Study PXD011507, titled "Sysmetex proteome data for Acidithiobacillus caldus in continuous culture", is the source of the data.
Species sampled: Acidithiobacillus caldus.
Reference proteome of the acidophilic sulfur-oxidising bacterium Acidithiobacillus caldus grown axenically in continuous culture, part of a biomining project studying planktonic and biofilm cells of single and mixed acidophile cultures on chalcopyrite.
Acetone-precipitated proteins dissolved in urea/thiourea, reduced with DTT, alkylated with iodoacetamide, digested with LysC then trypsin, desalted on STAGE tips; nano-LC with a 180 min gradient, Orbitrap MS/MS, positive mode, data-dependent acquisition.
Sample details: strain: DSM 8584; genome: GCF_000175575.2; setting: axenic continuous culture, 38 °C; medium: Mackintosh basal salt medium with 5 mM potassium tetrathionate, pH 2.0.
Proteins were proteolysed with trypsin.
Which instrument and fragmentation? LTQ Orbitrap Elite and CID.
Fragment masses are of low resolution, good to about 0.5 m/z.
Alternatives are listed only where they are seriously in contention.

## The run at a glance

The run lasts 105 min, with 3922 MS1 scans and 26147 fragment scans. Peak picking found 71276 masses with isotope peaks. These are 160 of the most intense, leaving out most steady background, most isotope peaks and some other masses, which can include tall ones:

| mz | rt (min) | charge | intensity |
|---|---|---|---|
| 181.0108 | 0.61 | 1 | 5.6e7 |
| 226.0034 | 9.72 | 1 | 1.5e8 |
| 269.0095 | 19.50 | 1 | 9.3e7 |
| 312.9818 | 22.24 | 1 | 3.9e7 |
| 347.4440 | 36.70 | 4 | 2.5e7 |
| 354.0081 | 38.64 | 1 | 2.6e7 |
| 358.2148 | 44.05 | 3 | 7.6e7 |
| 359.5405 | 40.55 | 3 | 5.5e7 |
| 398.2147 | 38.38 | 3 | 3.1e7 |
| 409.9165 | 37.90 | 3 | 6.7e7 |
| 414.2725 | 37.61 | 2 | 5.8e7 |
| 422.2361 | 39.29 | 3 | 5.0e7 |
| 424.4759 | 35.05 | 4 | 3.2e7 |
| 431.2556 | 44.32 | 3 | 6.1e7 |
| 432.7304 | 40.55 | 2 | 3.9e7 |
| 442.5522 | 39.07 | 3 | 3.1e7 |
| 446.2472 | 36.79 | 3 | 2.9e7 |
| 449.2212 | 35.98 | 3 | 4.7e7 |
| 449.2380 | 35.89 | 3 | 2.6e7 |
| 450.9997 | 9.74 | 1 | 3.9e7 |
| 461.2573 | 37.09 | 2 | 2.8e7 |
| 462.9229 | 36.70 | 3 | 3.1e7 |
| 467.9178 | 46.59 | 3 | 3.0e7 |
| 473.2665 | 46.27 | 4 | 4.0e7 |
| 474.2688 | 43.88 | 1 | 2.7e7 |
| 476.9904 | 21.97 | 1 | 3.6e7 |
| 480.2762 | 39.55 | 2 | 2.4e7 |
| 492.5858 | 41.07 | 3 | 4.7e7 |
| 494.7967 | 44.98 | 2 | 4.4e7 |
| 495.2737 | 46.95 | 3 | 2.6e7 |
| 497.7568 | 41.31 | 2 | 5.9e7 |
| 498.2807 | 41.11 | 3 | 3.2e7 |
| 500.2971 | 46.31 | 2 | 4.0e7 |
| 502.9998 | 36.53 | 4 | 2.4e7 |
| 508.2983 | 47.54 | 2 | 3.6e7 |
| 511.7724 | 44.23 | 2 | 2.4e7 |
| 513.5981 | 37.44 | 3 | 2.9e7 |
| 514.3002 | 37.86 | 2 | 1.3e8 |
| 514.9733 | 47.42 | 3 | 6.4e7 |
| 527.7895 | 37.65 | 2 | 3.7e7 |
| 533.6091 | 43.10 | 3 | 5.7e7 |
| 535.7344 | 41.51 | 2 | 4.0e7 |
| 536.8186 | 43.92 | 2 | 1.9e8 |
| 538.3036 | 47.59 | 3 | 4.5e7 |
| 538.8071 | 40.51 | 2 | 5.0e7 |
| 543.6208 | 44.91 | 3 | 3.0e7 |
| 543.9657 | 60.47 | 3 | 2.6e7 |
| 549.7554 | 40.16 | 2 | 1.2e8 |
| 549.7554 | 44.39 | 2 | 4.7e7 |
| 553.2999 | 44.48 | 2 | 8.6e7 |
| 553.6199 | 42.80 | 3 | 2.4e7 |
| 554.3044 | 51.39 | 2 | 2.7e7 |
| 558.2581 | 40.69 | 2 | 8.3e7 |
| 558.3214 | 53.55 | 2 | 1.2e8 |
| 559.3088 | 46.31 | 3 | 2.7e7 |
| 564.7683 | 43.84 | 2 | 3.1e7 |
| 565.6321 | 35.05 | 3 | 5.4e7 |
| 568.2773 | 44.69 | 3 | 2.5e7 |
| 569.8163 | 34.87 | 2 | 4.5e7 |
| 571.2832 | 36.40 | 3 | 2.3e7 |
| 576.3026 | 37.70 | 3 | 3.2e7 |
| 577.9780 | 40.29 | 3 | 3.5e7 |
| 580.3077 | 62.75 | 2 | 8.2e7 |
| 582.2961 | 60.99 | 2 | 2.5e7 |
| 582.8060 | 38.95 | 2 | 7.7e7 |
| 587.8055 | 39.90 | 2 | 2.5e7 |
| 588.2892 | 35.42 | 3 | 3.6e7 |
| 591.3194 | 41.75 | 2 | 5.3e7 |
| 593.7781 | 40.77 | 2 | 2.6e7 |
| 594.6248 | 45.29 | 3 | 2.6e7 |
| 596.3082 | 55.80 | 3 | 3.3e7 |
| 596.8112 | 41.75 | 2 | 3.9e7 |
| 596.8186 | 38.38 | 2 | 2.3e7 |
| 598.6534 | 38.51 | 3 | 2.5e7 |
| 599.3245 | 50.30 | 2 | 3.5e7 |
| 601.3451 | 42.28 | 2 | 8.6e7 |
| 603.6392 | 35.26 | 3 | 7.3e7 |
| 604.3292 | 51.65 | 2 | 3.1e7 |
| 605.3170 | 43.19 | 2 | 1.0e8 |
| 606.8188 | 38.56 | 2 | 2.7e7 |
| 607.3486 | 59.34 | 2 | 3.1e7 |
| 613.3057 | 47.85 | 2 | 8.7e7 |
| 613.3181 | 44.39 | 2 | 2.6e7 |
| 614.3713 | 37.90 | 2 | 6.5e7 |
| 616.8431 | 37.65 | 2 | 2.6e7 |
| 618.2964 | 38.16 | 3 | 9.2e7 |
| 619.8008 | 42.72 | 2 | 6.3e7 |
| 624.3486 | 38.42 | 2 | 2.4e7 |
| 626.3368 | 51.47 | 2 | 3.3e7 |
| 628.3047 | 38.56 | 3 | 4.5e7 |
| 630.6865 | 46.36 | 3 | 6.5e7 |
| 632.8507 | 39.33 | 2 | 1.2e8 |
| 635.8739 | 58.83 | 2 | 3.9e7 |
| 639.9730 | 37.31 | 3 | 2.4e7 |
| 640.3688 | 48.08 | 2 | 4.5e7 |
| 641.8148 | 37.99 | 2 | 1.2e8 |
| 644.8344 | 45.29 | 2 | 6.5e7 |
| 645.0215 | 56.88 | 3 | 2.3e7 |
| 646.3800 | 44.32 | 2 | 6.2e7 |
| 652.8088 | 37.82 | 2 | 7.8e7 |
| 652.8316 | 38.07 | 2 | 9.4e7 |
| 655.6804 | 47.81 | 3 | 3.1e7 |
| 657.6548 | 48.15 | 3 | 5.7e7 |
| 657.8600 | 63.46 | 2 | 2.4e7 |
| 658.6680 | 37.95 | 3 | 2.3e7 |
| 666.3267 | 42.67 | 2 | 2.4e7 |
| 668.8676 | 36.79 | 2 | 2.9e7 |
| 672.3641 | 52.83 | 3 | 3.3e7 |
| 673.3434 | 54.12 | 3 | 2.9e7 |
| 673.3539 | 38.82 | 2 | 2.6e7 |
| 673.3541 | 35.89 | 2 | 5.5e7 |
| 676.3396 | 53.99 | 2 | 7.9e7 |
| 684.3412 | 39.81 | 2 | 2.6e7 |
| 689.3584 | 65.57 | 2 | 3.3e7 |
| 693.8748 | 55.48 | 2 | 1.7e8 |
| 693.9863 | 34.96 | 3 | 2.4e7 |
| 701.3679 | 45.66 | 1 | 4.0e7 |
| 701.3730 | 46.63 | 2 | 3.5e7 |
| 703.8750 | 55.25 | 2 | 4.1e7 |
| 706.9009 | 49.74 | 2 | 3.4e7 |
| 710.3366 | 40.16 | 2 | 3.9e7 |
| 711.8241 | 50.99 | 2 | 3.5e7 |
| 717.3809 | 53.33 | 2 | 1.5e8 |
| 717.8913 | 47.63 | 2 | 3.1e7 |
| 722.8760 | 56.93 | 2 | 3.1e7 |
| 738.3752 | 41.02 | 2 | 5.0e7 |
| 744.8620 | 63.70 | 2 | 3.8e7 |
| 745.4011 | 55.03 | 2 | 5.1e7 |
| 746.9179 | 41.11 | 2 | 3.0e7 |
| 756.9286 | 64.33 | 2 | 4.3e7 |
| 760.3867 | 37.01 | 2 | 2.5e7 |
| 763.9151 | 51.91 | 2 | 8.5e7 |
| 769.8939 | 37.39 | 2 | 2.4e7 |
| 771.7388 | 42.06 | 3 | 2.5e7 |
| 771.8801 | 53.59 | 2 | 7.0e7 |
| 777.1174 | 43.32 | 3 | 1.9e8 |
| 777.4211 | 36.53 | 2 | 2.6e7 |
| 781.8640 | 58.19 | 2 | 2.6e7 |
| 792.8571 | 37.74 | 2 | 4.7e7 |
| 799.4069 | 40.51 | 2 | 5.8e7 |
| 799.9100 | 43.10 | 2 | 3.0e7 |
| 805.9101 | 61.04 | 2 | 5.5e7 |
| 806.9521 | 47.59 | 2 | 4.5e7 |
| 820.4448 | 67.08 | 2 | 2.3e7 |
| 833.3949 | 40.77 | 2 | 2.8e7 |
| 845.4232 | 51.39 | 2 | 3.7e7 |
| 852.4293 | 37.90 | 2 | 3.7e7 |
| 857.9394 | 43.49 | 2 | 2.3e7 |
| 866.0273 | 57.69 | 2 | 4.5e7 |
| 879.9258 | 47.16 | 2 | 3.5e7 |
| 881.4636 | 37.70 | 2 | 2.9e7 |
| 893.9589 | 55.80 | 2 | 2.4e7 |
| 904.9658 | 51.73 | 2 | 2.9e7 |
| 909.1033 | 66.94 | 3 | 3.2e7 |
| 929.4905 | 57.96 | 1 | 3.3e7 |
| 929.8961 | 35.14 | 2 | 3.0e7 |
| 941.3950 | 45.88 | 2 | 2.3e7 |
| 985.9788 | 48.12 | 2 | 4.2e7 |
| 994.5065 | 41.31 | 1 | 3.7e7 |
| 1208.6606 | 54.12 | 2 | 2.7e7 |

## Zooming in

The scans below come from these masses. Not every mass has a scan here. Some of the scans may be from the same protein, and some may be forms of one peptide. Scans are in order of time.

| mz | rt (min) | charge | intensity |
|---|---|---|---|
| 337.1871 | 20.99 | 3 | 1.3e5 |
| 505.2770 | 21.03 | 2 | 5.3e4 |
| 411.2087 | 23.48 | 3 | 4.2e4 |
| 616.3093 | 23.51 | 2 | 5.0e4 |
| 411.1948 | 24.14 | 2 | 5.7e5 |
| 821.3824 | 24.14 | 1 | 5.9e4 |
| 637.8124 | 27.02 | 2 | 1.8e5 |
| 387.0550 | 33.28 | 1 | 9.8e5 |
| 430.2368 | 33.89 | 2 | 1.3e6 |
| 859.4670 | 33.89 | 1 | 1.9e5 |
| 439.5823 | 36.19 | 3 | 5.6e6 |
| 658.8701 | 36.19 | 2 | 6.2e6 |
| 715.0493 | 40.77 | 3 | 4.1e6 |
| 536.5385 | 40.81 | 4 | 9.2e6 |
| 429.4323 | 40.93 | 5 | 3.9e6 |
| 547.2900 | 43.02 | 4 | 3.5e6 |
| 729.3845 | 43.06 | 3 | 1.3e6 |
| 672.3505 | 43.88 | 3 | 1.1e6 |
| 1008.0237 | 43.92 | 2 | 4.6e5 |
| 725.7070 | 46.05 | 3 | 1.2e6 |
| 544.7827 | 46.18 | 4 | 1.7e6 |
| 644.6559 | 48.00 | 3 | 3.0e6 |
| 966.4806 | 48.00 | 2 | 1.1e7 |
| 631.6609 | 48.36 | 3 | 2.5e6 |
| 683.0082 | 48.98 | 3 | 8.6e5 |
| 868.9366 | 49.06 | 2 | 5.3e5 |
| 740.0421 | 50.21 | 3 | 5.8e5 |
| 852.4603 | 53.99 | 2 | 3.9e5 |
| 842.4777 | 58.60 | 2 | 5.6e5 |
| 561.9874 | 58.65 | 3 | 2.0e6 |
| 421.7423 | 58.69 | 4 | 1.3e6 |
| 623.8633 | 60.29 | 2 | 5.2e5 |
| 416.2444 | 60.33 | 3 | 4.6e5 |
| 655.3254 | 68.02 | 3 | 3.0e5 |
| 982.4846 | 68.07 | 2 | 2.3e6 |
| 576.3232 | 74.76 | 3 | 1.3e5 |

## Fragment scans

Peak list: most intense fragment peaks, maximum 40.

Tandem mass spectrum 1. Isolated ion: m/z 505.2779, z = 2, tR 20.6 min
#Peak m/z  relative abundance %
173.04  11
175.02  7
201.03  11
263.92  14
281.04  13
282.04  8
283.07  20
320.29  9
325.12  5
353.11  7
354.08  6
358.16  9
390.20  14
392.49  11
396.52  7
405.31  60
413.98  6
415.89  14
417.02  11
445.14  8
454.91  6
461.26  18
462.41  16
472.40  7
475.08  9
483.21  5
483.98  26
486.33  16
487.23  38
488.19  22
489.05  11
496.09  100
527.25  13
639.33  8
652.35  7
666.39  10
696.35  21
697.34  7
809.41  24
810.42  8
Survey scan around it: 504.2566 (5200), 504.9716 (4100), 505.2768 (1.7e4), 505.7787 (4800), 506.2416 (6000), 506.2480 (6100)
Peptide call: TVIGHGSPNK
Estimated confidence: 99%
Assignments:
m/z 173.04: a2
m/z 201.03: b2
m/z 320.29: y6++
m/z 353.11: b4-H2O
m/z 358.16: y3
m/z 405.31: y8++
m/z 445.14: y4
m/z 454.91: y9++
m/z 496.09: p-H2O++
m/z 639.33: y6
m/z 652.35: b7
m/z 696.35: y7
m/z 697.34: y7 iso1
m/z 809.41: y8
m/z 810.42: y8 iso1

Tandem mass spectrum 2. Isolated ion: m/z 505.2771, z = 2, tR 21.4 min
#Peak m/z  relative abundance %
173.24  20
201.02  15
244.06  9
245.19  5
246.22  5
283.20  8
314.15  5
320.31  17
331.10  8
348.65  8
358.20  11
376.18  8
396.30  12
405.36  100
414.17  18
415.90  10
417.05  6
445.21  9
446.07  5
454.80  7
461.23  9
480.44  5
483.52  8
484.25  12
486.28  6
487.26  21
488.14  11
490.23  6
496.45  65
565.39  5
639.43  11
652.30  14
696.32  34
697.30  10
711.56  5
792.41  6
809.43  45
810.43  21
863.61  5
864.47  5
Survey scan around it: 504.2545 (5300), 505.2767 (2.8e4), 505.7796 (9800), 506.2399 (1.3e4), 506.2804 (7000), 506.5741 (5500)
Same precursor as scan 1. Shared peaks include scan 1's y3, y4, y6, y6++, y7, y8, y8++ and y9++.
Peptide call: TVIGHGSPNK
Estimated confidence: 99%
Assignments:
m/z 173.24: a2
m/z 201.02: b2
m/z 244.06: y2-NH3
m/z 283.20: b6++
m/z 314.15: b3
m/z 320.31: y6++
m/z 348.65: y7++
m/z 358.20: y3
m/z 396.30: y8-H2O++
m/z 405.36: y8++
m/z 445.21: y4
m/z 454.80: y9++
m/z 484.25: y5-H2O
m/z 490.23: b5-H2O
m/z 496.45: p-H2O++
m/z 565.39: b6
m/z 639.43: y6
m/z 652.30: b7
m/z 696.32: y7
m/z 697.30: y7 iso1
m/z 792.41: y8-NH3
m/z 809.43: y8
m/z 810.43: y8 iso1
m/z 863.61: b9

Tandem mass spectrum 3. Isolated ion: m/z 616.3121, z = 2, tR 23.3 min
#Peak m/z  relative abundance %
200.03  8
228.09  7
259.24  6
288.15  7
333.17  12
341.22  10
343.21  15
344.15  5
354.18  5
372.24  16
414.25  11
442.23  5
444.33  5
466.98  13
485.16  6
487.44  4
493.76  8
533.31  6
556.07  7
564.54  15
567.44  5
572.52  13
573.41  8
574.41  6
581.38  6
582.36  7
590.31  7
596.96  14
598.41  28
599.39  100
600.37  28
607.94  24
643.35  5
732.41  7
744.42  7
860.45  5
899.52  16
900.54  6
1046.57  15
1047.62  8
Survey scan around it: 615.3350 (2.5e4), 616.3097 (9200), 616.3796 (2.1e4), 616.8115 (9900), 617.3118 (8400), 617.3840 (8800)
Peptide call: GKGEQAQAEWK
Estimated confidence: 99%
Assignments:
m/z 333.17: y2
m/z 354.18: b4-H2O
m/z 372.24: b4
m/z 444.33: y3-H2O
m/z 533.31: y4
m/z 643.35: y5-H2O
m/z 732.41: y6
m/z 860.45: y7
m/z 899.52: b9
m/z 900.54: b9 iso1
m/z 1046.57: y9
m/z 1047.62: y9 iso1

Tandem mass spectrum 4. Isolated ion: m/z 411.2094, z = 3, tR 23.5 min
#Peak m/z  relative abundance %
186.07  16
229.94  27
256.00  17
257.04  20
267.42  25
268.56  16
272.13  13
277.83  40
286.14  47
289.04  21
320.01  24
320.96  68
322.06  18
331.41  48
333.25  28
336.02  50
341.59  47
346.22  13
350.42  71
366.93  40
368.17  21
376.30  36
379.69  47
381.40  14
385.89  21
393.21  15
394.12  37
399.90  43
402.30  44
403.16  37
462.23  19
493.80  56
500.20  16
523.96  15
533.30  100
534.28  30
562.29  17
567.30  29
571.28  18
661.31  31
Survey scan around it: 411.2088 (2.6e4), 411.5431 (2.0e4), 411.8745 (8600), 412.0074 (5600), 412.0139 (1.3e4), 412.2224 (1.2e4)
Peptide call: GKGEQAQAEWK
Estimated confidence: 99%
Assignments:
m/z 186.07: b2
m/z 267.42: y4++
m/z 286.14: b6++
m/z 331.41: y5++
m/z 333.25: y2
m/z 350.42: b7++
m/z 366.93: y6++
m/z 385.89: b8++
m/z 462.23: y3
m/z 500.20: b5
m/z 523.96: y9++
m/z 533.30: y4
m/z 534.28: y4 iso1
m/z 571.28: b6
m/z 661.31: y5

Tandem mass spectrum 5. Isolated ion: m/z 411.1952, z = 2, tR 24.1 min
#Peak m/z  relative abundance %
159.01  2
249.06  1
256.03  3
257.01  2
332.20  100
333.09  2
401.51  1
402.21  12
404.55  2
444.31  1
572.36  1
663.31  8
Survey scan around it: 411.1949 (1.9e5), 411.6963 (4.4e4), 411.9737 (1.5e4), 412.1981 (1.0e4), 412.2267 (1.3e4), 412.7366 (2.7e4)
Peptide call: ASPEFDR
Estimated confidence: 90%
Assignments:
m/z 256.03: b3
m/z 332.20: y5++
m/z 402.21: p-H2O++
m/z 663.31: y5

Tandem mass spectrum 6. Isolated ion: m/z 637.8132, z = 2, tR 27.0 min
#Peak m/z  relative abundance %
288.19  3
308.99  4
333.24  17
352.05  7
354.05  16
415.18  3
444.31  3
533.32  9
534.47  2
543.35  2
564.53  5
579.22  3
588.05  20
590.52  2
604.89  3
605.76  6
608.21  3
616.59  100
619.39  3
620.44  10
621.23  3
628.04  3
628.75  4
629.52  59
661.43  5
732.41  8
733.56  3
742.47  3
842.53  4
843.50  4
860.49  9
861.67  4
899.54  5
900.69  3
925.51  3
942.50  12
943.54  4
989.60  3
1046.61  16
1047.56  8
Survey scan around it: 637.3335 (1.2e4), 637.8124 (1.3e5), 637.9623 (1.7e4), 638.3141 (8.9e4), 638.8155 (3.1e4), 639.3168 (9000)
Relative to scan 3, this peptide measures about 43.00 Da heavier. The peaks in common include scan 3's y2, y4, y6, y7 and y9. Moved by the same mass: that scan's b4 to 415.18, b9 to 942.50.
Peptide call: [+43.0058]-GKGEQAQAEWK
Estimated confidence: 90%
Assignments:
m/z 333.24: y2
m/z 415.18: b4
m/z 444.31: y3-H2O
m/z 533.32: y4
m/z 534.47: y4 iso1
m/z 543.35: b5
m/z 588.05: y10++
m/z 661.43: y5
m/z 732.41: y6
m/z 733.56: y6 iso1
m/z 742.47: b7
m/z 842.53: y7-H2O
m/z 860.49: y7
m/z 861.67: y7 iso1
m/z 925.51: b9-NH3
m/z 942.50: b9
m/z 943.54: b9 iso1
m/z 989.60: y8
m/z 1046.61: y9
m/z 1047.56: y9 iso1

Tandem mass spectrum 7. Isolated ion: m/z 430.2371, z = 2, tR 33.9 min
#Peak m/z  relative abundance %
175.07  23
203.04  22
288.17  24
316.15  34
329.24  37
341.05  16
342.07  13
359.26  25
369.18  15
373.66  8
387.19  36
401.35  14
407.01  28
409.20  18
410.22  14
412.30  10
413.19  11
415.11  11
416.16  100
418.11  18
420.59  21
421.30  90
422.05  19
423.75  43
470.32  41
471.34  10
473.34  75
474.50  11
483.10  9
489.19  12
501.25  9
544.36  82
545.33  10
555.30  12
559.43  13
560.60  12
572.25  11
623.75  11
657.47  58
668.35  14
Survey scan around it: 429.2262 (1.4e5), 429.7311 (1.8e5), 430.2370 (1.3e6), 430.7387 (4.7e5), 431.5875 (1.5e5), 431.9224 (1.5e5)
Peptide call: SDLANAIR
Estimated confidence: 99%
Assignments:
m/z 175.07: a2 or y1
m/z 203.04: b2
m/z 288.17: y2 or a3
m/z 316.15: b3
m/z 329.24: y6++
m/z 359.26: y3
m/z 369.18: b4-H2O
m/z 387.19: b4
m/z 421.30: p-H2O++
m/z 473.34: y4
m/z 474.50: y4 iso1
m/z 501.25: b5
m/z 544.36: y5
m/z 545.33: y5 iso1
m/z 555.30: b6-NH3
m/z 572.25: b6
m/z 657.47: y6
m/z 668.35: b7-NH3

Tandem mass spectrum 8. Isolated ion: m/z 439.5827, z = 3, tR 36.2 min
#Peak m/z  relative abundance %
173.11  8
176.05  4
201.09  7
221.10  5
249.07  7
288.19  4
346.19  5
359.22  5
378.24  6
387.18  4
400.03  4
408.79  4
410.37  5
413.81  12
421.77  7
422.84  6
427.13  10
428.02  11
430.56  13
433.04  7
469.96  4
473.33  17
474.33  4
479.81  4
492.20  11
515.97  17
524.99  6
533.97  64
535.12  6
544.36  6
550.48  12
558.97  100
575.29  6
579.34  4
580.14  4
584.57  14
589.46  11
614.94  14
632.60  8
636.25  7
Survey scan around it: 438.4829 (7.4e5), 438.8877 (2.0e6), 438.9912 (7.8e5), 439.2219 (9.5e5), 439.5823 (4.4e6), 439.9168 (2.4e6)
Relative to scan 7, the neutral mass is about 457.27 Da heavier. The peaks in common include scan 7's y3, y4 and y5.
Peptide call: TVTRSDLANAIR
Estimated confidence: 99%
Assignments:
m/z 173.11: a2
m/z 201.09: b2
m/z 288.19: y2
m/z 359.22: y3
m/z 413.81: b8-H2O++
m/z 430.56: y8++
m/z 473.33: y4
m/z 474.33: y4 iso1
m/z 479.81: b9++
m/z 544.36: y5
m/z 558.97: y10++

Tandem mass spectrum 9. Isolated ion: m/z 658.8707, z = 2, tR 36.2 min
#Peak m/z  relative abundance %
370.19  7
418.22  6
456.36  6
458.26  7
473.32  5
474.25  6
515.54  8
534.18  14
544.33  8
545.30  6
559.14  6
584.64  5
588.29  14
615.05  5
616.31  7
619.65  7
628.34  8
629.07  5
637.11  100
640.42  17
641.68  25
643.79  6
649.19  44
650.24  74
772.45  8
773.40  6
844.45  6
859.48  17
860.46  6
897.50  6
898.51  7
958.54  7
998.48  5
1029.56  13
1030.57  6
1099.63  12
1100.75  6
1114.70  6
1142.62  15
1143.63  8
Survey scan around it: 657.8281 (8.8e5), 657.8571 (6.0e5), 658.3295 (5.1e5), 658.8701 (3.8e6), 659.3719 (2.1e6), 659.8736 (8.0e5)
Relative to scan 7, the neutral mass is about 457.27 Da heavier. Recurring here: scan 7's y4 and y5. Moved by the same mass: that scan's b3 to 773.40 (b7 here), b4 to 844.45 (b8 here), b5 to 958.54 (b9 here), b6 to 1029.56 (b10 here).
Peptide call: TVTRSDLANAIR
Estimated confidence: 99%
Assignments:
m/z 456.36: y4-NH3
m/z 458.26: b4
m/z 473.32: y4
m/z 515.54: b10++
m/z 544.33: y5
m/z 545.30: b5
m/z 640.42: y6-NH3
m/z 650.24: p-H2O++
m/z 772.45: y7
m/z 773.40: b7
m/z 844.45: b8
m/z 859.48: y8
m/z 860.46: y8 iso1
m/z 958.54: b9
m/z 998.48: y9-NH3
m/z 1029.56: b10
m/z 1030.57: b10 iso1
m/z 1099.63: y10-NH3
m/z 1100.75: y10-NH3 iso1
m/z 1114.70: a11
m/z 1142.62: b11
m/z 1143.63: b11 iso1

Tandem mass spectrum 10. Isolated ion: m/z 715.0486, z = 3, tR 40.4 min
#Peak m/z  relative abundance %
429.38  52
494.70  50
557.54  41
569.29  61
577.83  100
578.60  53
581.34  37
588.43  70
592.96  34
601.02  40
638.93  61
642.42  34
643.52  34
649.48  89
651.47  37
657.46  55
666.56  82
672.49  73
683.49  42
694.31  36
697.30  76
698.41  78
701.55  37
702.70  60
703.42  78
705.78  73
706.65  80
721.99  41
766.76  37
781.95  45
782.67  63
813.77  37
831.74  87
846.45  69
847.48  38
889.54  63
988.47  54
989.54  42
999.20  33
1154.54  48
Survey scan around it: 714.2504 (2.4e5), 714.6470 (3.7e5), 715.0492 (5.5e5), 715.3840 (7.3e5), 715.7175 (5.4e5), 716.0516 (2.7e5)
Peptide call: AGTHDVHGAPLGAEEIALTRK
Estimated confidence: 99%
Assignments:
m/z 557.54: b12++
m/z 581.34: b6
m/z 588.43: y5
m/z 592.96: b13++
m/z 601.02: y11++
m/z 638.93: y18+++
m/z 649.48: y12++
m/z 657.46: b14++
m/z 701.55: y6
m/z 721.99: b15++
m/z 781.95: y15++
m/z 813.77: b17++
m/z 831.74: y16++
m/z 846.45: b9
m/z 847.48: b9 iso1
m/z 999.20: b20++

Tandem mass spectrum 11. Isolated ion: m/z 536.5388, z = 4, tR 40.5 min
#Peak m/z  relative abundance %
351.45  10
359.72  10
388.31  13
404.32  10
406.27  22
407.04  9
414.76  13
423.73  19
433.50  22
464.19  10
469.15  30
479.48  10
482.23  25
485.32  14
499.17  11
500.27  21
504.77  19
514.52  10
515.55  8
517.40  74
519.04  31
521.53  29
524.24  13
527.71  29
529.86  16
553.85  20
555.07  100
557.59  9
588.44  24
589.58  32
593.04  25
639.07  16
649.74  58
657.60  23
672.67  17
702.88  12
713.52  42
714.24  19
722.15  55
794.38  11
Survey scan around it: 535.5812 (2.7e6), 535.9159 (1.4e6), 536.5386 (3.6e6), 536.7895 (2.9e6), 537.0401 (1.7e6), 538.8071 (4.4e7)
The same neutral mass as scan 10, in a different charge state and at about the same time. Recurring here: that scan's b12++, b14++, b15++, y5 and y12++.
Peptide call: AGTHDVHGAPLGAEEIALTRK
Estimated confidence: 99%
Assignments:
m/z 359.72: b7++
m/z 388.31: b8++
m/z 404.32: y3
m/z 423.73: b9++
m/z 464.19: b5-H2O
m/z 482.23: b5
m/z 517.40: y4
m/z 555.07: y16+++
m/z 557.59: b12++
m/z 588.44: y5
m/z 649.74: y12++
m/z 657.60: b14++
m/z 713.52: y14++
m/z 722.15: b15++

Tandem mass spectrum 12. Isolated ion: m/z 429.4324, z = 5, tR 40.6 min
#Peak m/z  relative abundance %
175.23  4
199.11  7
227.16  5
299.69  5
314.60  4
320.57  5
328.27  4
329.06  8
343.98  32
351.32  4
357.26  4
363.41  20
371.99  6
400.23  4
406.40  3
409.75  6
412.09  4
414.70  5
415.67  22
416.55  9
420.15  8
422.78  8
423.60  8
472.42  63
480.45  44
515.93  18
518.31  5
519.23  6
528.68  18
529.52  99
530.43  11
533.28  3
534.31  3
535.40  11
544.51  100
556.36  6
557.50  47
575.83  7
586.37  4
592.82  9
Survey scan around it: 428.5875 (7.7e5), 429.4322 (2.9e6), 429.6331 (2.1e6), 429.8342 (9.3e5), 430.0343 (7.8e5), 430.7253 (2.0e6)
Peptide call: AGTHDVHGAPLGAEEIALTRK
Estimated confidence: 90%
Assignments:
m/z 363.41: y10+++
m/z 415.67: y7++
m/z 423.60: b9++
m/z 472.42: b10++
m/z 480.45: y8++
m/z 515.93: y9++ or y15-H2O+++
m/z 528.68: b11++
m/z 535.40: y10-H2O++
m/z 544.51: y10++
m/z 557.50: b12++
m/z 592.82: b13++

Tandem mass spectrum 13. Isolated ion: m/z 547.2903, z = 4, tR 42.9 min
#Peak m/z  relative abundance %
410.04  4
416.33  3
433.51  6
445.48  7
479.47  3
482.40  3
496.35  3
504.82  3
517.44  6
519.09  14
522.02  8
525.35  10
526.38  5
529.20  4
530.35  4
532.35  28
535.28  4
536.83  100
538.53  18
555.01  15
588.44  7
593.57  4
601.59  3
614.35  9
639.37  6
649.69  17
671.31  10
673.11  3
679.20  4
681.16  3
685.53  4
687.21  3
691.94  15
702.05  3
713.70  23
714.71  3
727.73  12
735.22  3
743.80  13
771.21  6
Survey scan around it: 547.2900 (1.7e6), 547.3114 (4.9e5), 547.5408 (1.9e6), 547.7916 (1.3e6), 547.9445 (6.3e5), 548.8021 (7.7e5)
Against scan 11, this peptide measures about 43.01 Da heavier. Recurring here: scan 11's y4, y5, y12++, y14++ and y16+++. Moved by the same mass, divided by the ion's charge: that scan's b5 to 525.35, b15++ to 743.80.
Peptide call: [+43.0058]-AGTHDVHGAPLGAEEIALTRK
Estimated confidence: 75%
Alternatives: something else - 25%
Assignments:
m/z 517.44: y4
m/z 522.02: y15+++
m/z 525.35: b5
m/z 526.38: b5 iso1
m/z 555.01: y16+++
m/z 588.44: y5
m/z 614.35: b13++
m/z 649.69: y12++
m/z 713.70: y14++
m/z 743.80: b15++

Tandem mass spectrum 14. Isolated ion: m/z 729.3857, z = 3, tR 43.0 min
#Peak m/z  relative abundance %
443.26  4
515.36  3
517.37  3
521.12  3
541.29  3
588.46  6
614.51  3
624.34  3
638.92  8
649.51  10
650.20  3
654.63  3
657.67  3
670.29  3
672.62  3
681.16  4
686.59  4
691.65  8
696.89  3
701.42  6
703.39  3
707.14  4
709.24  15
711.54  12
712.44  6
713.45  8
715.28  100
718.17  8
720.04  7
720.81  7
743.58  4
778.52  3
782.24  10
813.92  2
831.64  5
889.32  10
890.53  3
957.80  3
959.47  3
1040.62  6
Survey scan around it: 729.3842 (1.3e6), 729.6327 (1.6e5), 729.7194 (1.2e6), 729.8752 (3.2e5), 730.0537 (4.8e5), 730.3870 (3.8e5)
Against scan 11, this peptide measures about 43.01 Da heavier. Shared peaks include scan 11's y4, y5, y12++ and y14++.
Peptide call: [+43.0058]-AGTHDVHGAPLGAEEIALTRK
Estimated confidence: 75%
Alternatives: something else - 25%
Assignments:
m/z 517.37: y4
m/z 588.46: y5
m/z 624.34: b6
m/z 638.92: y18+++
m/z 649.51: y12++
m/z 701.42: y6
m/z 713.45: y14++
m/z 782.24: y15++
m/z 831.64: y16++
m/z 889.32: b9
m/z 959.47: y8

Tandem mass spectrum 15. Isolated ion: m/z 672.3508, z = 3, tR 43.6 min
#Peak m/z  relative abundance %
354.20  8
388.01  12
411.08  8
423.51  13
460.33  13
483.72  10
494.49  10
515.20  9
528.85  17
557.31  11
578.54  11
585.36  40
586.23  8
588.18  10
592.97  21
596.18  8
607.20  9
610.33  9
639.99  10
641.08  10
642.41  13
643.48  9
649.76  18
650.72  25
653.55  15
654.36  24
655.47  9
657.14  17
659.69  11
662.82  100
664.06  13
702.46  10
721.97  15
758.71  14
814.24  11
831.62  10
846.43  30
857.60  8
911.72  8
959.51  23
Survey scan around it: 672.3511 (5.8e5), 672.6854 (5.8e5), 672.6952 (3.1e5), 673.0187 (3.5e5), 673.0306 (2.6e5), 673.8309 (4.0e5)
Against scan 10, the neutral mass is about 128.09 Da lighter. Shared peaks include that scan's b9, b12++, b13++, b15++ and b17++. Shifted by that mass, divided by the ion's charge: that scan's y5 to 460.33 (y4 here), y12++ to 585.36 (y11++ here), y18+++ to 596.18 (y17+++ here).
Peptide call: AGTHDVHGAPLGAEEIALTR
Estimated confidence: 99%
Assignments:
m/z 460.33: y4
m/z 528.85: b11++
m/z 557.31: b12++
m/z 585.36: y11++
m/z 592.97: b13++
m/z 596.18: y17+++
m/z 649.76: y13++
m/z 702.46: y6
m/z 721.97: b15++
m/z 814.24: b17++
m/z 831.62: y7
m/z 846.43: b9
m/z 959.51: y9

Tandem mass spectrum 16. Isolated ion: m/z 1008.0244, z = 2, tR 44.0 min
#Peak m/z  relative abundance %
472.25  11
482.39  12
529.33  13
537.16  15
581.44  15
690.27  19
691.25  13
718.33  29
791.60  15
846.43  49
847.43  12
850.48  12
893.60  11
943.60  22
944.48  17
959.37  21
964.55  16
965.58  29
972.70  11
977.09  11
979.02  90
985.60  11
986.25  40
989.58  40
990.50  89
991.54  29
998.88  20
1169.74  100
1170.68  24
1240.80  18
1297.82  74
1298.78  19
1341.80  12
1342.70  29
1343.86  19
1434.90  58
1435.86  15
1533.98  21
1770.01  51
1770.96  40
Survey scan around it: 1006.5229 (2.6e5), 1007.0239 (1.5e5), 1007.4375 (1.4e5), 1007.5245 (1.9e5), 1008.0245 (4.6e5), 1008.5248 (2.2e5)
Against scan 10, this peptide measures about 128.09 Da lighter. Shared peaks include that scan's b6 and b9. Moved by the same mass, divided by the ion's charge: scan 10's y11++ to 537.16 (y10++ here).
Peptide call: AGTHDVHGAPLGAEEIALTR
Estimated confidence: 90%
Assignments:
m/z 482.39: b5
m/z 537.16: y10++
m/z 581.44: b6
m/z 718.33: b7
m/z 846.43: b9
m/z 847.43: b9 iso1
m/z 893.60: y17++
m/z 943.60: b10
m/z 944.48: b10 iso1
m/z 972.70: y19++
m/z 998.88: p-H2O++
m/z 1169.74: y11
m/z 1170.68: y11 iso1
m/z 1240.80: y12
m/z 1297.82: y13
m/z 1298.78: y13 iso1
m/z 1434.90: y14
m/z 1435.86: y14 iso1
m/z 1533.98: y15

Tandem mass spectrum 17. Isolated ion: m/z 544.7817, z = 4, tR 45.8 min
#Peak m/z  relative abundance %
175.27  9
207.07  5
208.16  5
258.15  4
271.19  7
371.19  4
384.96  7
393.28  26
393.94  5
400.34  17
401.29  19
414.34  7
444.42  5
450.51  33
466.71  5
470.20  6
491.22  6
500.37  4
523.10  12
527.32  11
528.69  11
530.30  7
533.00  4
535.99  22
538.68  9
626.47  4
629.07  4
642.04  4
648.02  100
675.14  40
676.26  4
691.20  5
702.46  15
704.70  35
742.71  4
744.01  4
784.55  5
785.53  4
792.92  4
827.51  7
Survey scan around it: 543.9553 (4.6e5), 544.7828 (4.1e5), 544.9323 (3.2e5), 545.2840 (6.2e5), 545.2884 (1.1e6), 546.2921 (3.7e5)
Peptide call: AYGWHVIPGVDGHDPEAVKK via the M+1 peak
Estimated confidence: 60%
Alternatives: something else - 40%
Assignments:
m/z 207.07: a2
m/z 258.15: y2-NH3
m/z 414.34: b7++
m/z 450.51: y13+++
m/z 528.69: b15-H2O+++
m/z 626.47: y12++
m/z 648.02: y18+++
m/z 675.14: y13++
m/z 702.46: y19+++
m/z 827.51: b7

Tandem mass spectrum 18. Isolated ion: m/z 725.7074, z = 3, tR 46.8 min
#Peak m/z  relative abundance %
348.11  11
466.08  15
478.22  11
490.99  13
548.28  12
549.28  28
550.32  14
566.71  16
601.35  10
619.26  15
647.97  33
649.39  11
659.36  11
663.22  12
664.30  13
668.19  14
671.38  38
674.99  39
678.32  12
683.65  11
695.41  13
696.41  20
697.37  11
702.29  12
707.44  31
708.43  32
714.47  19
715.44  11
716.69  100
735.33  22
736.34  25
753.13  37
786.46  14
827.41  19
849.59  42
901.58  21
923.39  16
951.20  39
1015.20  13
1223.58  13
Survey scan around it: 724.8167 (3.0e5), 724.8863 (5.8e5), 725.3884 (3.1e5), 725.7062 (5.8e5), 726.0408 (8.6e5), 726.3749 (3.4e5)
Peptide call: AYGWHVIPGVDGHDPEAVKK
Estimated confidence: 99%
Assignments:
m/z 478.22: b4
m/z 548.28: y10++
m/z 566.71: y16+++
m/z 601.35: b17+++
m/z 647.97: y18+++
m/z 671.38: y6
m/z 674.99: y13++
m/z 695.41: b13++
m/z 702.29: y19+++
m/z 714.47: b6
m/z 715.44: b6 iso1
m/z 753.13: b14++
m/z 786.46: y7
m/z 827.41: b7
m/z 849.59: y16++
m/z 901.58: b17++
m/z 923.39: y8
m/z 951.20: b18++
m/z 1015.20: b19++

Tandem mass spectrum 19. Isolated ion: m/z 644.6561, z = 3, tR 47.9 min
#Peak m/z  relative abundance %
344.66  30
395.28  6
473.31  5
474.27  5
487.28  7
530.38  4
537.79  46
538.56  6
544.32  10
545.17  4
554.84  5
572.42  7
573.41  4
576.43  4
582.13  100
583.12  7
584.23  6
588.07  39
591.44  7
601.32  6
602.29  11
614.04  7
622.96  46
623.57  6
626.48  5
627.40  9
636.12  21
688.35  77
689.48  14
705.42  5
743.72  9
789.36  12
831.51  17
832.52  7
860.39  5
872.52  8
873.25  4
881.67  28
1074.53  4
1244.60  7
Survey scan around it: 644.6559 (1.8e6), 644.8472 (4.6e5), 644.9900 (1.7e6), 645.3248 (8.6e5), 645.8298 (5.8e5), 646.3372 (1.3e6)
Peptide call: AVPEFVGGSADLTPSNNTR
Estimated confidence: 90%
Assignments:
m/z 344.66: y6++
m/z 395.28: y7++
m/z 487.28: y4-NH3
m/z 544.32: b5
m/z 545.17: b5 iso1
m/z 572.42: b12++
m/z 588.07: y11++
m/z 591.44: y5
m/z 622.96: b13++
m/z 688.35: y6
m/z 689.48: y6 iso1
m/z 789.36: y7
m/z 872.52: y17-H2O++
m/z 881.67: y17++
m/z 1244.60: b13

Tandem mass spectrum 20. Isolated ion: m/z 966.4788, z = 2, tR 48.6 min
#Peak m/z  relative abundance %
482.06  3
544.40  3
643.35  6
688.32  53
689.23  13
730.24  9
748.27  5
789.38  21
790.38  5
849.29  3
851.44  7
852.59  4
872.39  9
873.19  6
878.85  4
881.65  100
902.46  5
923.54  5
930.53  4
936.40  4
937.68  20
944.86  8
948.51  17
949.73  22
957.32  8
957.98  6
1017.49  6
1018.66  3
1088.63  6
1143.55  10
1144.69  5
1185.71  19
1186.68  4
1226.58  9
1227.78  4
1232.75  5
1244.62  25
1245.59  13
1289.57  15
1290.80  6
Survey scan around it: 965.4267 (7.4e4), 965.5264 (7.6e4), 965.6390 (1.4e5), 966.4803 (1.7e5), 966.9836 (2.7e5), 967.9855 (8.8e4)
The same neutral mass as scan 19, at another charge. The peaks in common include that scan's b5, b13, y6, y7 and y17++.
Peptide call: AVPEFVGGSADLTPSNNTR
Estimated confidence: 99%
Assignments:
m/z 544.40: b5
m/z 643.35: b6
m/z 688.32: y6
m/z 689.23: y6 iso1
m/z 789.38: y7
m/z 790.38: y7 iso1
m/z 872.39: y17-H2O++
m/z 881.65: y17++
m/z 902.46: y8
m/z 1017.49: y9
m/z 1018.66: y9 iso1
m/z 1088.63: y10
m/z 1143.55: b12
m/z 1144.69: b12 iso1
m/z 1226.58: b13-H2O
m/z 1227.78: b13-H2O iso1
m/z 1244.62: b13
m/z 1245.59: b13 iso1
m/z 1289.57: y13

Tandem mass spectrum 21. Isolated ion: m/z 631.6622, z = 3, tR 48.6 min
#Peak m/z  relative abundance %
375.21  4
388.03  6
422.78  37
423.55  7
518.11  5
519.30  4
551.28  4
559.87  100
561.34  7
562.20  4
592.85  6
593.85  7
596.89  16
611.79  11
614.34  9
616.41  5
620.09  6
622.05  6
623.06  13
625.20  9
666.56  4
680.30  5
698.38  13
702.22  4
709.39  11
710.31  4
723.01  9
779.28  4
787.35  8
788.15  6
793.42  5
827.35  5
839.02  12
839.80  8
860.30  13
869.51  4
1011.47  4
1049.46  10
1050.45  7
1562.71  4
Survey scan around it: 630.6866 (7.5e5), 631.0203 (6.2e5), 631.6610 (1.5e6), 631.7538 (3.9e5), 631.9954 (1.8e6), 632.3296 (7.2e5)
Peptide call: YRELFPQDAAELERR
Estimated confidence: 99%
Assignments:
m/z 422.78: y7++
m/z 592.85: y10++
m/z 666.56: y11++
m/z 702.22: y5
m/z 709.39: b5
m/z 710.31: b5 iso1
m/z 723.01: y12++
m/z 787.35: y13++
m/z 827.35: y7-NH3
m/z 860.30: b14++
m/z 1049.46: b8
m/z 1050.45: b8 iso1
m/z 1562.71: b13

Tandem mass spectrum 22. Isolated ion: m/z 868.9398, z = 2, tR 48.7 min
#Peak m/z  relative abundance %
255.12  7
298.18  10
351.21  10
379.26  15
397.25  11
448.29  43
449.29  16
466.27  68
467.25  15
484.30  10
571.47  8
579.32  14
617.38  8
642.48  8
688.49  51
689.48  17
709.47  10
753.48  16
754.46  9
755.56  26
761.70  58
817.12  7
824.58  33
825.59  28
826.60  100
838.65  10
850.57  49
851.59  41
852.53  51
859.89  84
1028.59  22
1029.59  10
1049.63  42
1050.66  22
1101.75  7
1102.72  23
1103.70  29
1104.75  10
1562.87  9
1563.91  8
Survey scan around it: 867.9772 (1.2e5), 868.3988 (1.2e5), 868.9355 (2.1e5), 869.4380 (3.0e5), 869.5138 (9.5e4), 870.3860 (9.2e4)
Relative to scan 21, the neutral mass is about 156.10 Da lighter. Recurring here: scan 21's b5, b8 and b13.
Peptide call: YRELFPQDAAELER
Estimated confidence: 99%
Assignments:
m/z 466.27: y8++
m/z 579.32: y10-H2O++
m/z 617.38: y5
m/z 688.49: y6
m/z 689.48: y6 iso1
m/z 709.47: b5
m/z 859.89: p-H2O++
m/z 1028.59: y9
m/z 1029.59: y9 iso1
m/z 1049.63: b8
m/z 1050.66: b8 iso1
m/z 1102.72: b9-H2O
m/z 1103.70: b9-NH3
m/z 1104.75: b9-NH3 iso1
m/z 1562.87: b13
m/z 1563.91: b13 iso1

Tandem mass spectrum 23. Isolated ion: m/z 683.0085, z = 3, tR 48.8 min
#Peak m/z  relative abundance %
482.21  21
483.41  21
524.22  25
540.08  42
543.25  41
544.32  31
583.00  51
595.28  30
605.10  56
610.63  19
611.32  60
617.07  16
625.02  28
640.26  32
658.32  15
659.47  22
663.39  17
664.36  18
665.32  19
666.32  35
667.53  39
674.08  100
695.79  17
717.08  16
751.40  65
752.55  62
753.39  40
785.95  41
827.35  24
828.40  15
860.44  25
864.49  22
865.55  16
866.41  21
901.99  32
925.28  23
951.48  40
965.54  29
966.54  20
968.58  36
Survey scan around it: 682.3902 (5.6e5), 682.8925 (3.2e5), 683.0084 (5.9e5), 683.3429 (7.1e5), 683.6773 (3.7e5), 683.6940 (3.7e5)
Relative to scan 18, this peptide measures about 128.10 Da lighter. The peaks in common include scan 18's b7 and b13++. Shifted by that mass, divided by the ion's charge: that scan's y6 to 543.25 (y5 here), y7 to 658.32 (y6 here), y16+++ to 524.22 (y15+++ here), y18+++ to 605.10 (y17+++ here).
Peptide call: AYGWHVIPGVDGHDPEAVK
Estimated confidence: 90%
Assignments:
m/z 482.21: b9-H2O++
m/z 524.22: y15+++
m/z 543.25: y5
m/z 605.10: y17+++
m/z 658.32: y6
m/z 667.53: y13++
m/z 695.79: b13++
m/z 717.08: y14++
m/z 827.35: b7
m/z 828.40: b7 iso1

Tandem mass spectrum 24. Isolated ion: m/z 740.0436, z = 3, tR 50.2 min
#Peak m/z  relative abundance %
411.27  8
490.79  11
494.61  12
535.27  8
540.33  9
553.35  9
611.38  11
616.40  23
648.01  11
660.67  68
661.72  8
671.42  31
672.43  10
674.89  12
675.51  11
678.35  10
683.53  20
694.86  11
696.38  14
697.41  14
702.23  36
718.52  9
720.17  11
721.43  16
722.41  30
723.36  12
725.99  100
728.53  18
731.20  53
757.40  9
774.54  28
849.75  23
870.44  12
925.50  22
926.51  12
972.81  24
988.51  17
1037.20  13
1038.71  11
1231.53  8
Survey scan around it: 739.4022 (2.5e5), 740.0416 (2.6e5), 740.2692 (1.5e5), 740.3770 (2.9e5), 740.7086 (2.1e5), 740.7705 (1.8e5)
Peptide call: [+43.0058]-AYGWHVIPGVDGHDPEAVKK
Estimated confidence: 35%
Alternatives: something else - 65%
Assignments:
m/z 490.79: y9++
m/z 553.35: b10-H2O++
m/z 671.42: y6
m/z 672.43: y6 iso1
m/z 674.89: y13++
m/z 702.23: y19+++
m/z 731.20: y14++
m/z 757.40: b6
m/z 774.54: b14++
m/z 849.75: y16++
m/z 870.44: b7
m/z 972.81: b18++

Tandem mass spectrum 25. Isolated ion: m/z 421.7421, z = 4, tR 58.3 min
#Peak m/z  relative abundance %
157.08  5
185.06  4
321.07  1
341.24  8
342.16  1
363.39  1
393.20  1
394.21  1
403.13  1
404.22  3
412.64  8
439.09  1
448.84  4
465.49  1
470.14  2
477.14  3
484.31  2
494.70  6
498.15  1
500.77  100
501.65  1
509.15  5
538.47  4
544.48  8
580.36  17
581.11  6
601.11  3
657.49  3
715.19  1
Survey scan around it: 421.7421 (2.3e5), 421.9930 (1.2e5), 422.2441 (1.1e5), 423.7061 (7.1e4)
Peptide call: AIADLIAEFRKDPPK
Estimated confidence: 99%
Assignments:
m/z 157.08: a2
m/z 185.06: b2
m/z 341.24: y3
m/z 448.84: b12+++
m/z 477.14: y12+++
m/z 500.77: y13+++
m/z 509.15: y8++
m/z 538.47: y14+++
m/z 544.48: y9++
m/z 580.36: b6-NH3
m/z 601.11: y10++
m/z 657.49: y11++

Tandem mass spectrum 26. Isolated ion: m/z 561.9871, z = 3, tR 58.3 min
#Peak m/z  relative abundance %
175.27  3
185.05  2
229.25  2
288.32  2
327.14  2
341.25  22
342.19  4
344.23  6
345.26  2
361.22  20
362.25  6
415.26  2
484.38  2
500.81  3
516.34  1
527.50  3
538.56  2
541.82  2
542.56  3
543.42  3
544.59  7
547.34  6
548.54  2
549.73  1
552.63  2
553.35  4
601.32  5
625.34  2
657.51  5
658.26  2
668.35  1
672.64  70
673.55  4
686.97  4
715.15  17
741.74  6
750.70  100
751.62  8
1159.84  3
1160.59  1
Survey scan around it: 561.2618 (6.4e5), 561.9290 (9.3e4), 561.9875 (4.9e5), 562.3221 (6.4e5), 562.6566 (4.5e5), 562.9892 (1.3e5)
Same neutral mass as scan 25, in a different charge state and at about the same time. Shared peaks include that scan's b2, y3, y9++, y11++ and y14+++.
Peptide call: AIADLIAEFRKDPPK
Estimated confidence: 99%
Assignments:
m/z 185.05: b2
m/z 341.25: y3
m/z 484.38: b5
m/z 538.56: y14+++
m/z 544.59: y9++
m/z 657.51: y11++
m/z 668.35: b7
m/z 672.64: b12++
m/z 715.15: y12++
m/z 750.70: y13++

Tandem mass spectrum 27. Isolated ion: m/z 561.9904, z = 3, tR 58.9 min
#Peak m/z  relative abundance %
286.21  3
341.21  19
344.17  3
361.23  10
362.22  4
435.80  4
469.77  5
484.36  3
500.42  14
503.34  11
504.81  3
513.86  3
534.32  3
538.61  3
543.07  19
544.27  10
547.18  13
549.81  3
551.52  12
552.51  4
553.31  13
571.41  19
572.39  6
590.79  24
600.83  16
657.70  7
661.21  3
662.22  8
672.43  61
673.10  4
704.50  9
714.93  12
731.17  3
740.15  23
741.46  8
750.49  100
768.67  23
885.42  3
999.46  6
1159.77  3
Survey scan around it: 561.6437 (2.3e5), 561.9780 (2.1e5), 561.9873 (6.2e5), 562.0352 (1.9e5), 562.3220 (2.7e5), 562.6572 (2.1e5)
Same precursor as scan 26. The peaks in common include that scan's b5, b12++, y3, y11++, y12++, y13++ and y14+++.
Peptide call: AIADLIAEFRKDPPK
Estimated confidence: 99%
Assignments:
m/z 341.21: y3
m/z 484.36: b5
m/z 538.61: y14+++
m/z 600.83: y10++
m/z 657.70: y11++
m/z 672.43: b12++
m/z 714.93: y12++
m/z 740.15: y6
m/z 741.46: y13-H2O++
m/z 750.49: y13++
m/z 999.46: y8-NH3

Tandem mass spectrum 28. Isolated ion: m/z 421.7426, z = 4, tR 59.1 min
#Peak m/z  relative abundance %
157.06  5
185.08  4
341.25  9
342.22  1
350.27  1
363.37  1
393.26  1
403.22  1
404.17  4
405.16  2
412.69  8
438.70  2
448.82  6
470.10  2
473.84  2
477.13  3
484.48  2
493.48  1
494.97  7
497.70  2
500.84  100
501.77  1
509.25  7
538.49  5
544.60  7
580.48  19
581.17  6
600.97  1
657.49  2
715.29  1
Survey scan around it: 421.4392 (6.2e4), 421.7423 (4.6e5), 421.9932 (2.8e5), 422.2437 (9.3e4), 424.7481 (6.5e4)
The same neutral mass as scan 26, in a different charge state. Recurring here: scan 26's b2, y3, y9++, y11++ and y14+++.
Peptide call: AIADLIAEFRKDPPK
Estimated confidence: 99%
Assignments:
m/z 157.06: a2
m/z 185.08: b2
m/z 341.25: y3
m/z 448.82: b12+++
m/z 477.13: y12+++
m/z 500.84: y13+++
m/z 509.25: y8++
m/z 538.49: y14+++
m/z 544.60: y9++
m/z 580.48: b6-NH3
m/z 657.49: y11++

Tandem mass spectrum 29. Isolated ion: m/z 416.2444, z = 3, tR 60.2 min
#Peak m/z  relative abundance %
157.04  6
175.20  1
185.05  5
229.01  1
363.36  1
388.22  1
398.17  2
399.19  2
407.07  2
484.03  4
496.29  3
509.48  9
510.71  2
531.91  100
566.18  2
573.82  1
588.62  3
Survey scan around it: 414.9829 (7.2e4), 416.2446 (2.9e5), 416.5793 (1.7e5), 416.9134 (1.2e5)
Against scan 26, the neutral mass is about 437.23 Da lighter. The peaks in common include scan 26's b2. Moved by the same mass, divided by the ion's charge: that scan's y12++ to 496.29 (y8++ here), y13++ to 531.91 (y9++ here).
Peptide call: AIADLIAEFRK
Estimated confidence: 90%
Assignments:
m/z 157.04: a2
m/z 185.05: b2
m/z 496.29: y8++
m/z 531.91: y9++
m/z 588.62: y10++

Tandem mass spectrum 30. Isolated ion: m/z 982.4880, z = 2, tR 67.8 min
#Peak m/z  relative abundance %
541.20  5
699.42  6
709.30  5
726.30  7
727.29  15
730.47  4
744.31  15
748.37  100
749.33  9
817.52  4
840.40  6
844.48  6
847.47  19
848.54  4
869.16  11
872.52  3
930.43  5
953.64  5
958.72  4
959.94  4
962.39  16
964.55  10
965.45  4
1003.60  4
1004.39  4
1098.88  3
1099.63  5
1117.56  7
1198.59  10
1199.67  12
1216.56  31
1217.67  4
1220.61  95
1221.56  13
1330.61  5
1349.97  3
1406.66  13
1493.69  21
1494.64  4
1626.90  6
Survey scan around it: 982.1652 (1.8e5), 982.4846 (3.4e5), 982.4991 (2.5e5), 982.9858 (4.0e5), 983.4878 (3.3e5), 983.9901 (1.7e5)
Peptide call: NLGWSGEPFEVPEAIYR
Estimated confidence: 99%
Assignments:
m/z 541.20: b5-NH3
m/z 726.30: b7-H2O
m/z 727.29: b7-NH3
m/z 730.47: y6-H2O
m/z 744.31: b7
m/z 748.37: y6
m/z 749.33: y6 iso1
m/z 840.40: y14++
m/z 847.47: y7
m/z 848.54: y7 iso1
m/z 869.16: y15++
m/z 1117.56: b10
m/z 1198.59: b11-H2O
m/z 1199.67: b11-NH3
m/z 1216.56: b11
m/z 1217.67: b11 iso1
m/z 1220.61: y10
m/z 1221.56: y10 iso1
m/z 1406.66: y12
m/z 1493.69: y13
m/z 1494.64: y13 iso1
m/z 1626.90: b15

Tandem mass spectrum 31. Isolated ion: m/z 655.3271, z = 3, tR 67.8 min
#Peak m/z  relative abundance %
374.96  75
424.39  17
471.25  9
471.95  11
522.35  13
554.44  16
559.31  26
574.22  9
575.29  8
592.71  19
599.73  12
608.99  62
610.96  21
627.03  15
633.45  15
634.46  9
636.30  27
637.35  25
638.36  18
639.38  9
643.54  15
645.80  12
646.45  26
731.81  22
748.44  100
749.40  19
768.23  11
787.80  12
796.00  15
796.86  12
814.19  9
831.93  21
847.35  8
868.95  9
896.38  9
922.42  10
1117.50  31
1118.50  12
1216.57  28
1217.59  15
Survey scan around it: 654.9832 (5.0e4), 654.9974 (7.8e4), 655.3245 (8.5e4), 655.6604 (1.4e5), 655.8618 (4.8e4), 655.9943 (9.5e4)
Same neutral mass as scan 30, at another charge and at about the same time. Shared peaks include scan 30's b10, b11, y6, y7 and y15++.
Peptide call: NLGWSGEPFEVPEAIYR
Estimated confidence: 90%
Assignments:
m/z 374.96: y6++
m/z 424.39: y7++
m/z 471.25: b4
m/z 522.35: y4
m/z 559.31: b10++
m/z 608.99: b11++
m/z 610.96: y10++
m/z 633.45: y5-H2O
m/z 748.44: y6
m/z 749.40: y6 iso1
m/z 814.19: b15++
m/z 847.35: y7
m/z 868.95: y15++
m/z 1117.50: b10
m/z 1118.50: b10 iso1
m/z 1216.57: b11
m/z 1217.59: b11 iso1

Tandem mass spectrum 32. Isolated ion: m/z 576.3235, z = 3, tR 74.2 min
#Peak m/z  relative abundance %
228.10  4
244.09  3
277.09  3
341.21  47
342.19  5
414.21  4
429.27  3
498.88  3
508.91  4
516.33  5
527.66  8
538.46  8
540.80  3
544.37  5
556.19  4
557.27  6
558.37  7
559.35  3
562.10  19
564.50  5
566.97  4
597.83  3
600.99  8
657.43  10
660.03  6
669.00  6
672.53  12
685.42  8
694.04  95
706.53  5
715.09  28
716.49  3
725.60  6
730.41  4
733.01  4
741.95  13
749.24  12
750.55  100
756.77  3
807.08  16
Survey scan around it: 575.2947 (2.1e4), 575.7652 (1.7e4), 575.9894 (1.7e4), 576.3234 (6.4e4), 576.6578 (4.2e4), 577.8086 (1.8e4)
Against scan 27, this peptide measures about 43.00 Da heavier. Recurring here: that scan's y3, y10++, y11++, y12++ and y13++. Shifted by that mass, divided by the ion's charge: scan 27's b12++ to 694.04.
Peptide call: [+43.0058]-AIADLIAEFRKDPPK
Estimated confidence: 80%
Alternatives: something else - 20%
Assignments:
m/z 228.10: b2
m/z 244.09: y2
m/z 341.21: y3
m/z 414.21: b4
m/z 508.91: y8++
m/z 527.66: b14+++
m/z 544.37: y9++
m/z 600.99: y10++
m/z 657.43: y11++
m/z 694.04: b12++
m/z 715.09: y12++
m/z 750.55: y13++
m/z 807.08: y14++

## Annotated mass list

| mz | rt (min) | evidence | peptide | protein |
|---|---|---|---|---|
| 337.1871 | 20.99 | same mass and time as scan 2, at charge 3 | TVIGHGSPNK | Transketolase (A0A1E7YWH2) |
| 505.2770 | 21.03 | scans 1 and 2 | TVIGHGSPNK | Transketolase (A0A1E7YWH2) |
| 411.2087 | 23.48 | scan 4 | GKGEQAQAEWK | Transketolase (A0A1E7YWH2) |
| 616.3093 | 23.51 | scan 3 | GKGEQAQAEWK | Transketolase (A0A1E7YWH2) |
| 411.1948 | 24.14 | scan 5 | ASPEFDR | Transketolase (A0A1E7YWH2) |
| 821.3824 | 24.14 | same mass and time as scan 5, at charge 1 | ASPEFDR | Transketolase (A0A1E7YWH2) |
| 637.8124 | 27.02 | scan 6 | [+43.0058]-GKGEQAQAEWK | Transketolase (A0A1E7YWH2) |
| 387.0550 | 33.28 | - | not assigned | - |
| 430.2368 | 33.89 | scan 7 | SDLANAIR | Transketolase (A0A1E7YWH2) |
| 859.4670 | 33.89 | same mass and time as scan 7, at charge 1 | SDLANAIR | Transketolase (A0A1E7YWH2) |
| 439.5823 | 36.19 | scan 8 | TVTRSDLANAIR | Transketolase (A0A1E7YWH2) |
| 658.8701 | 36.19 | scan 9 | TVTRSDLANAIR | Transketolase (A0A1E7YWH2) |
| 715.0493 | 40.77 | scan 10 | AGTHDVHGAPLGAEEIALTRK | Transketolase (A0A1E7YWH2) |
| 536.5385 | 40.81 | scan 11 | AGTHDVHGAPLGAEEIALTRK | Transketolase (A0A1E7YWH2) |
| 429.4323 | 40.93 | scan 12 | AGTHDVHGAPLGAEEIALTRK | Transketolase (A0A1E7YWH2) |
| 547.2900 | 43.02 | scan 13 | [+43.0058]-AGTHDVHGAPLGAEEIALTRK (uncertain) | Transketolase (A0A1E7YWH2), if the peptide is right |
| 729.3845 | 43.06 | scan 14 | [+43.0058]-AGTHDVHGAPLGAEEIALTRK (uncertain) | Transketolase (A0A1E7YWH2), if the peptide is right |
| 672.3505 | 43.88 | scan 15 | AGTHDVHGAPLGAEEIALTR | Transketolase (A0A1E7YWH2) |
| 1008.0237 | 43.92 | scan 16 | AGTHDVHGAPLGAEEIALTR | Transketolase (A0A1E7YWH2) |
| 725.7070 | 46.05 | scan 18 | AYGWHVIPGVDGHDPEAVKK | Transketolase (A0A1E7YWH2) |
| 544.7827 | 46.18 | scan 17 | AYGWHVIPGVDGHDPEAVKK via the M+1 peak (uncertain) | Transketolase (A0A1E7YWH2), if the peptide is right |
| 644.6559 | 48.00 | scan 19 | AVPEFVGGSADLTPSNNTR | Transketolase (A0A1E7YWH2) |
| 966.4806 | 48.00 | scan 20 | AVPEFVGGSADLTPSNNTR | Transketolase (A0A1E7YWH2) |
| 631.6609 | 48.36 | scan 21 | YRELFPQDAAELERR | Transketolase (A0A1E7YWH2) |
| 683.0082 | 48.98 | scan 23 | AYGWHVIPGVDGHDPEAVK | Transketolase (A0A1E7YWH2) |
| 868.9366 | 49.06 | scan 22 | YRELFPQDAAELER | Transketolase (A0A1E7YWH2) |
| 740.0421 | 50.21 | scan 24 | [+43.0058]-AYGWHVIPGVDGHDPEAVKK (only a guess) | Transketolase (A0A1E7YWH2), if the peptide is right |
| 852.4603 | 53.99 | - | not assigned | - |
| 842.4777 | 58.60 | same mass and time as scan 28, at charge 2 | AIADLIAEFRKDPPK | Transketolase (A0A1E7YWH2) |
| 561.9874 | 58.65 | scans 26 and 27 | AIADLIAEFRKDPPK | Transketolase (A0A1E7YWH2) |
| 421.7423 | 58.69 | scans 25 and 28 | AIADLIAEFRKDPPK | Transketolase (A0A1E7YWH2) |
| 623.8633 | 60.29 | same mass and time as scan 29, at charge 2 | AIADLIAEFRK | Transketolase (A0A1E7YWH2) |
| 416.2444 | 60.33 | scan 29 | AIADLIAEFRK | Transketolase (A0A1E7YWH2) |
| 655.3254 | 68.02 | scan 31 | NLGWSGEPFEVPEAIYR | Transketolase (A0A1E7YWH2) |
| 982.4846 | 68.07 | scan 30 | NLGWSGEPFEVPEAIYR | Transketolase (A0A1E7YWH2) |
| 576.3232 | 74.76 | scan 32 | [+43.0058]-AIADLIAEFRKDPPK (uncertain) | Transketolase (A0A1E7YWH2), if the peptide is right |

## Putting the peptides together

- Scans 1, 2, 3, 4, 5, 6, 7, 8, 9, 10, 11, 12, 15, 16, 18, 19, 20, 21, 22, 23, 25, 26, 27, 28, 29, 30 and 31: 15 peptides of Transketolase (BAE27_14770, A0A1E7YWH2). These scans cover residues 2-13, 208-227, 246-293, 299-309, 315-329, 334-355 and 372-390 of its 665 residues. Scans 13, 14, 17, 24 and 32 may belong here too.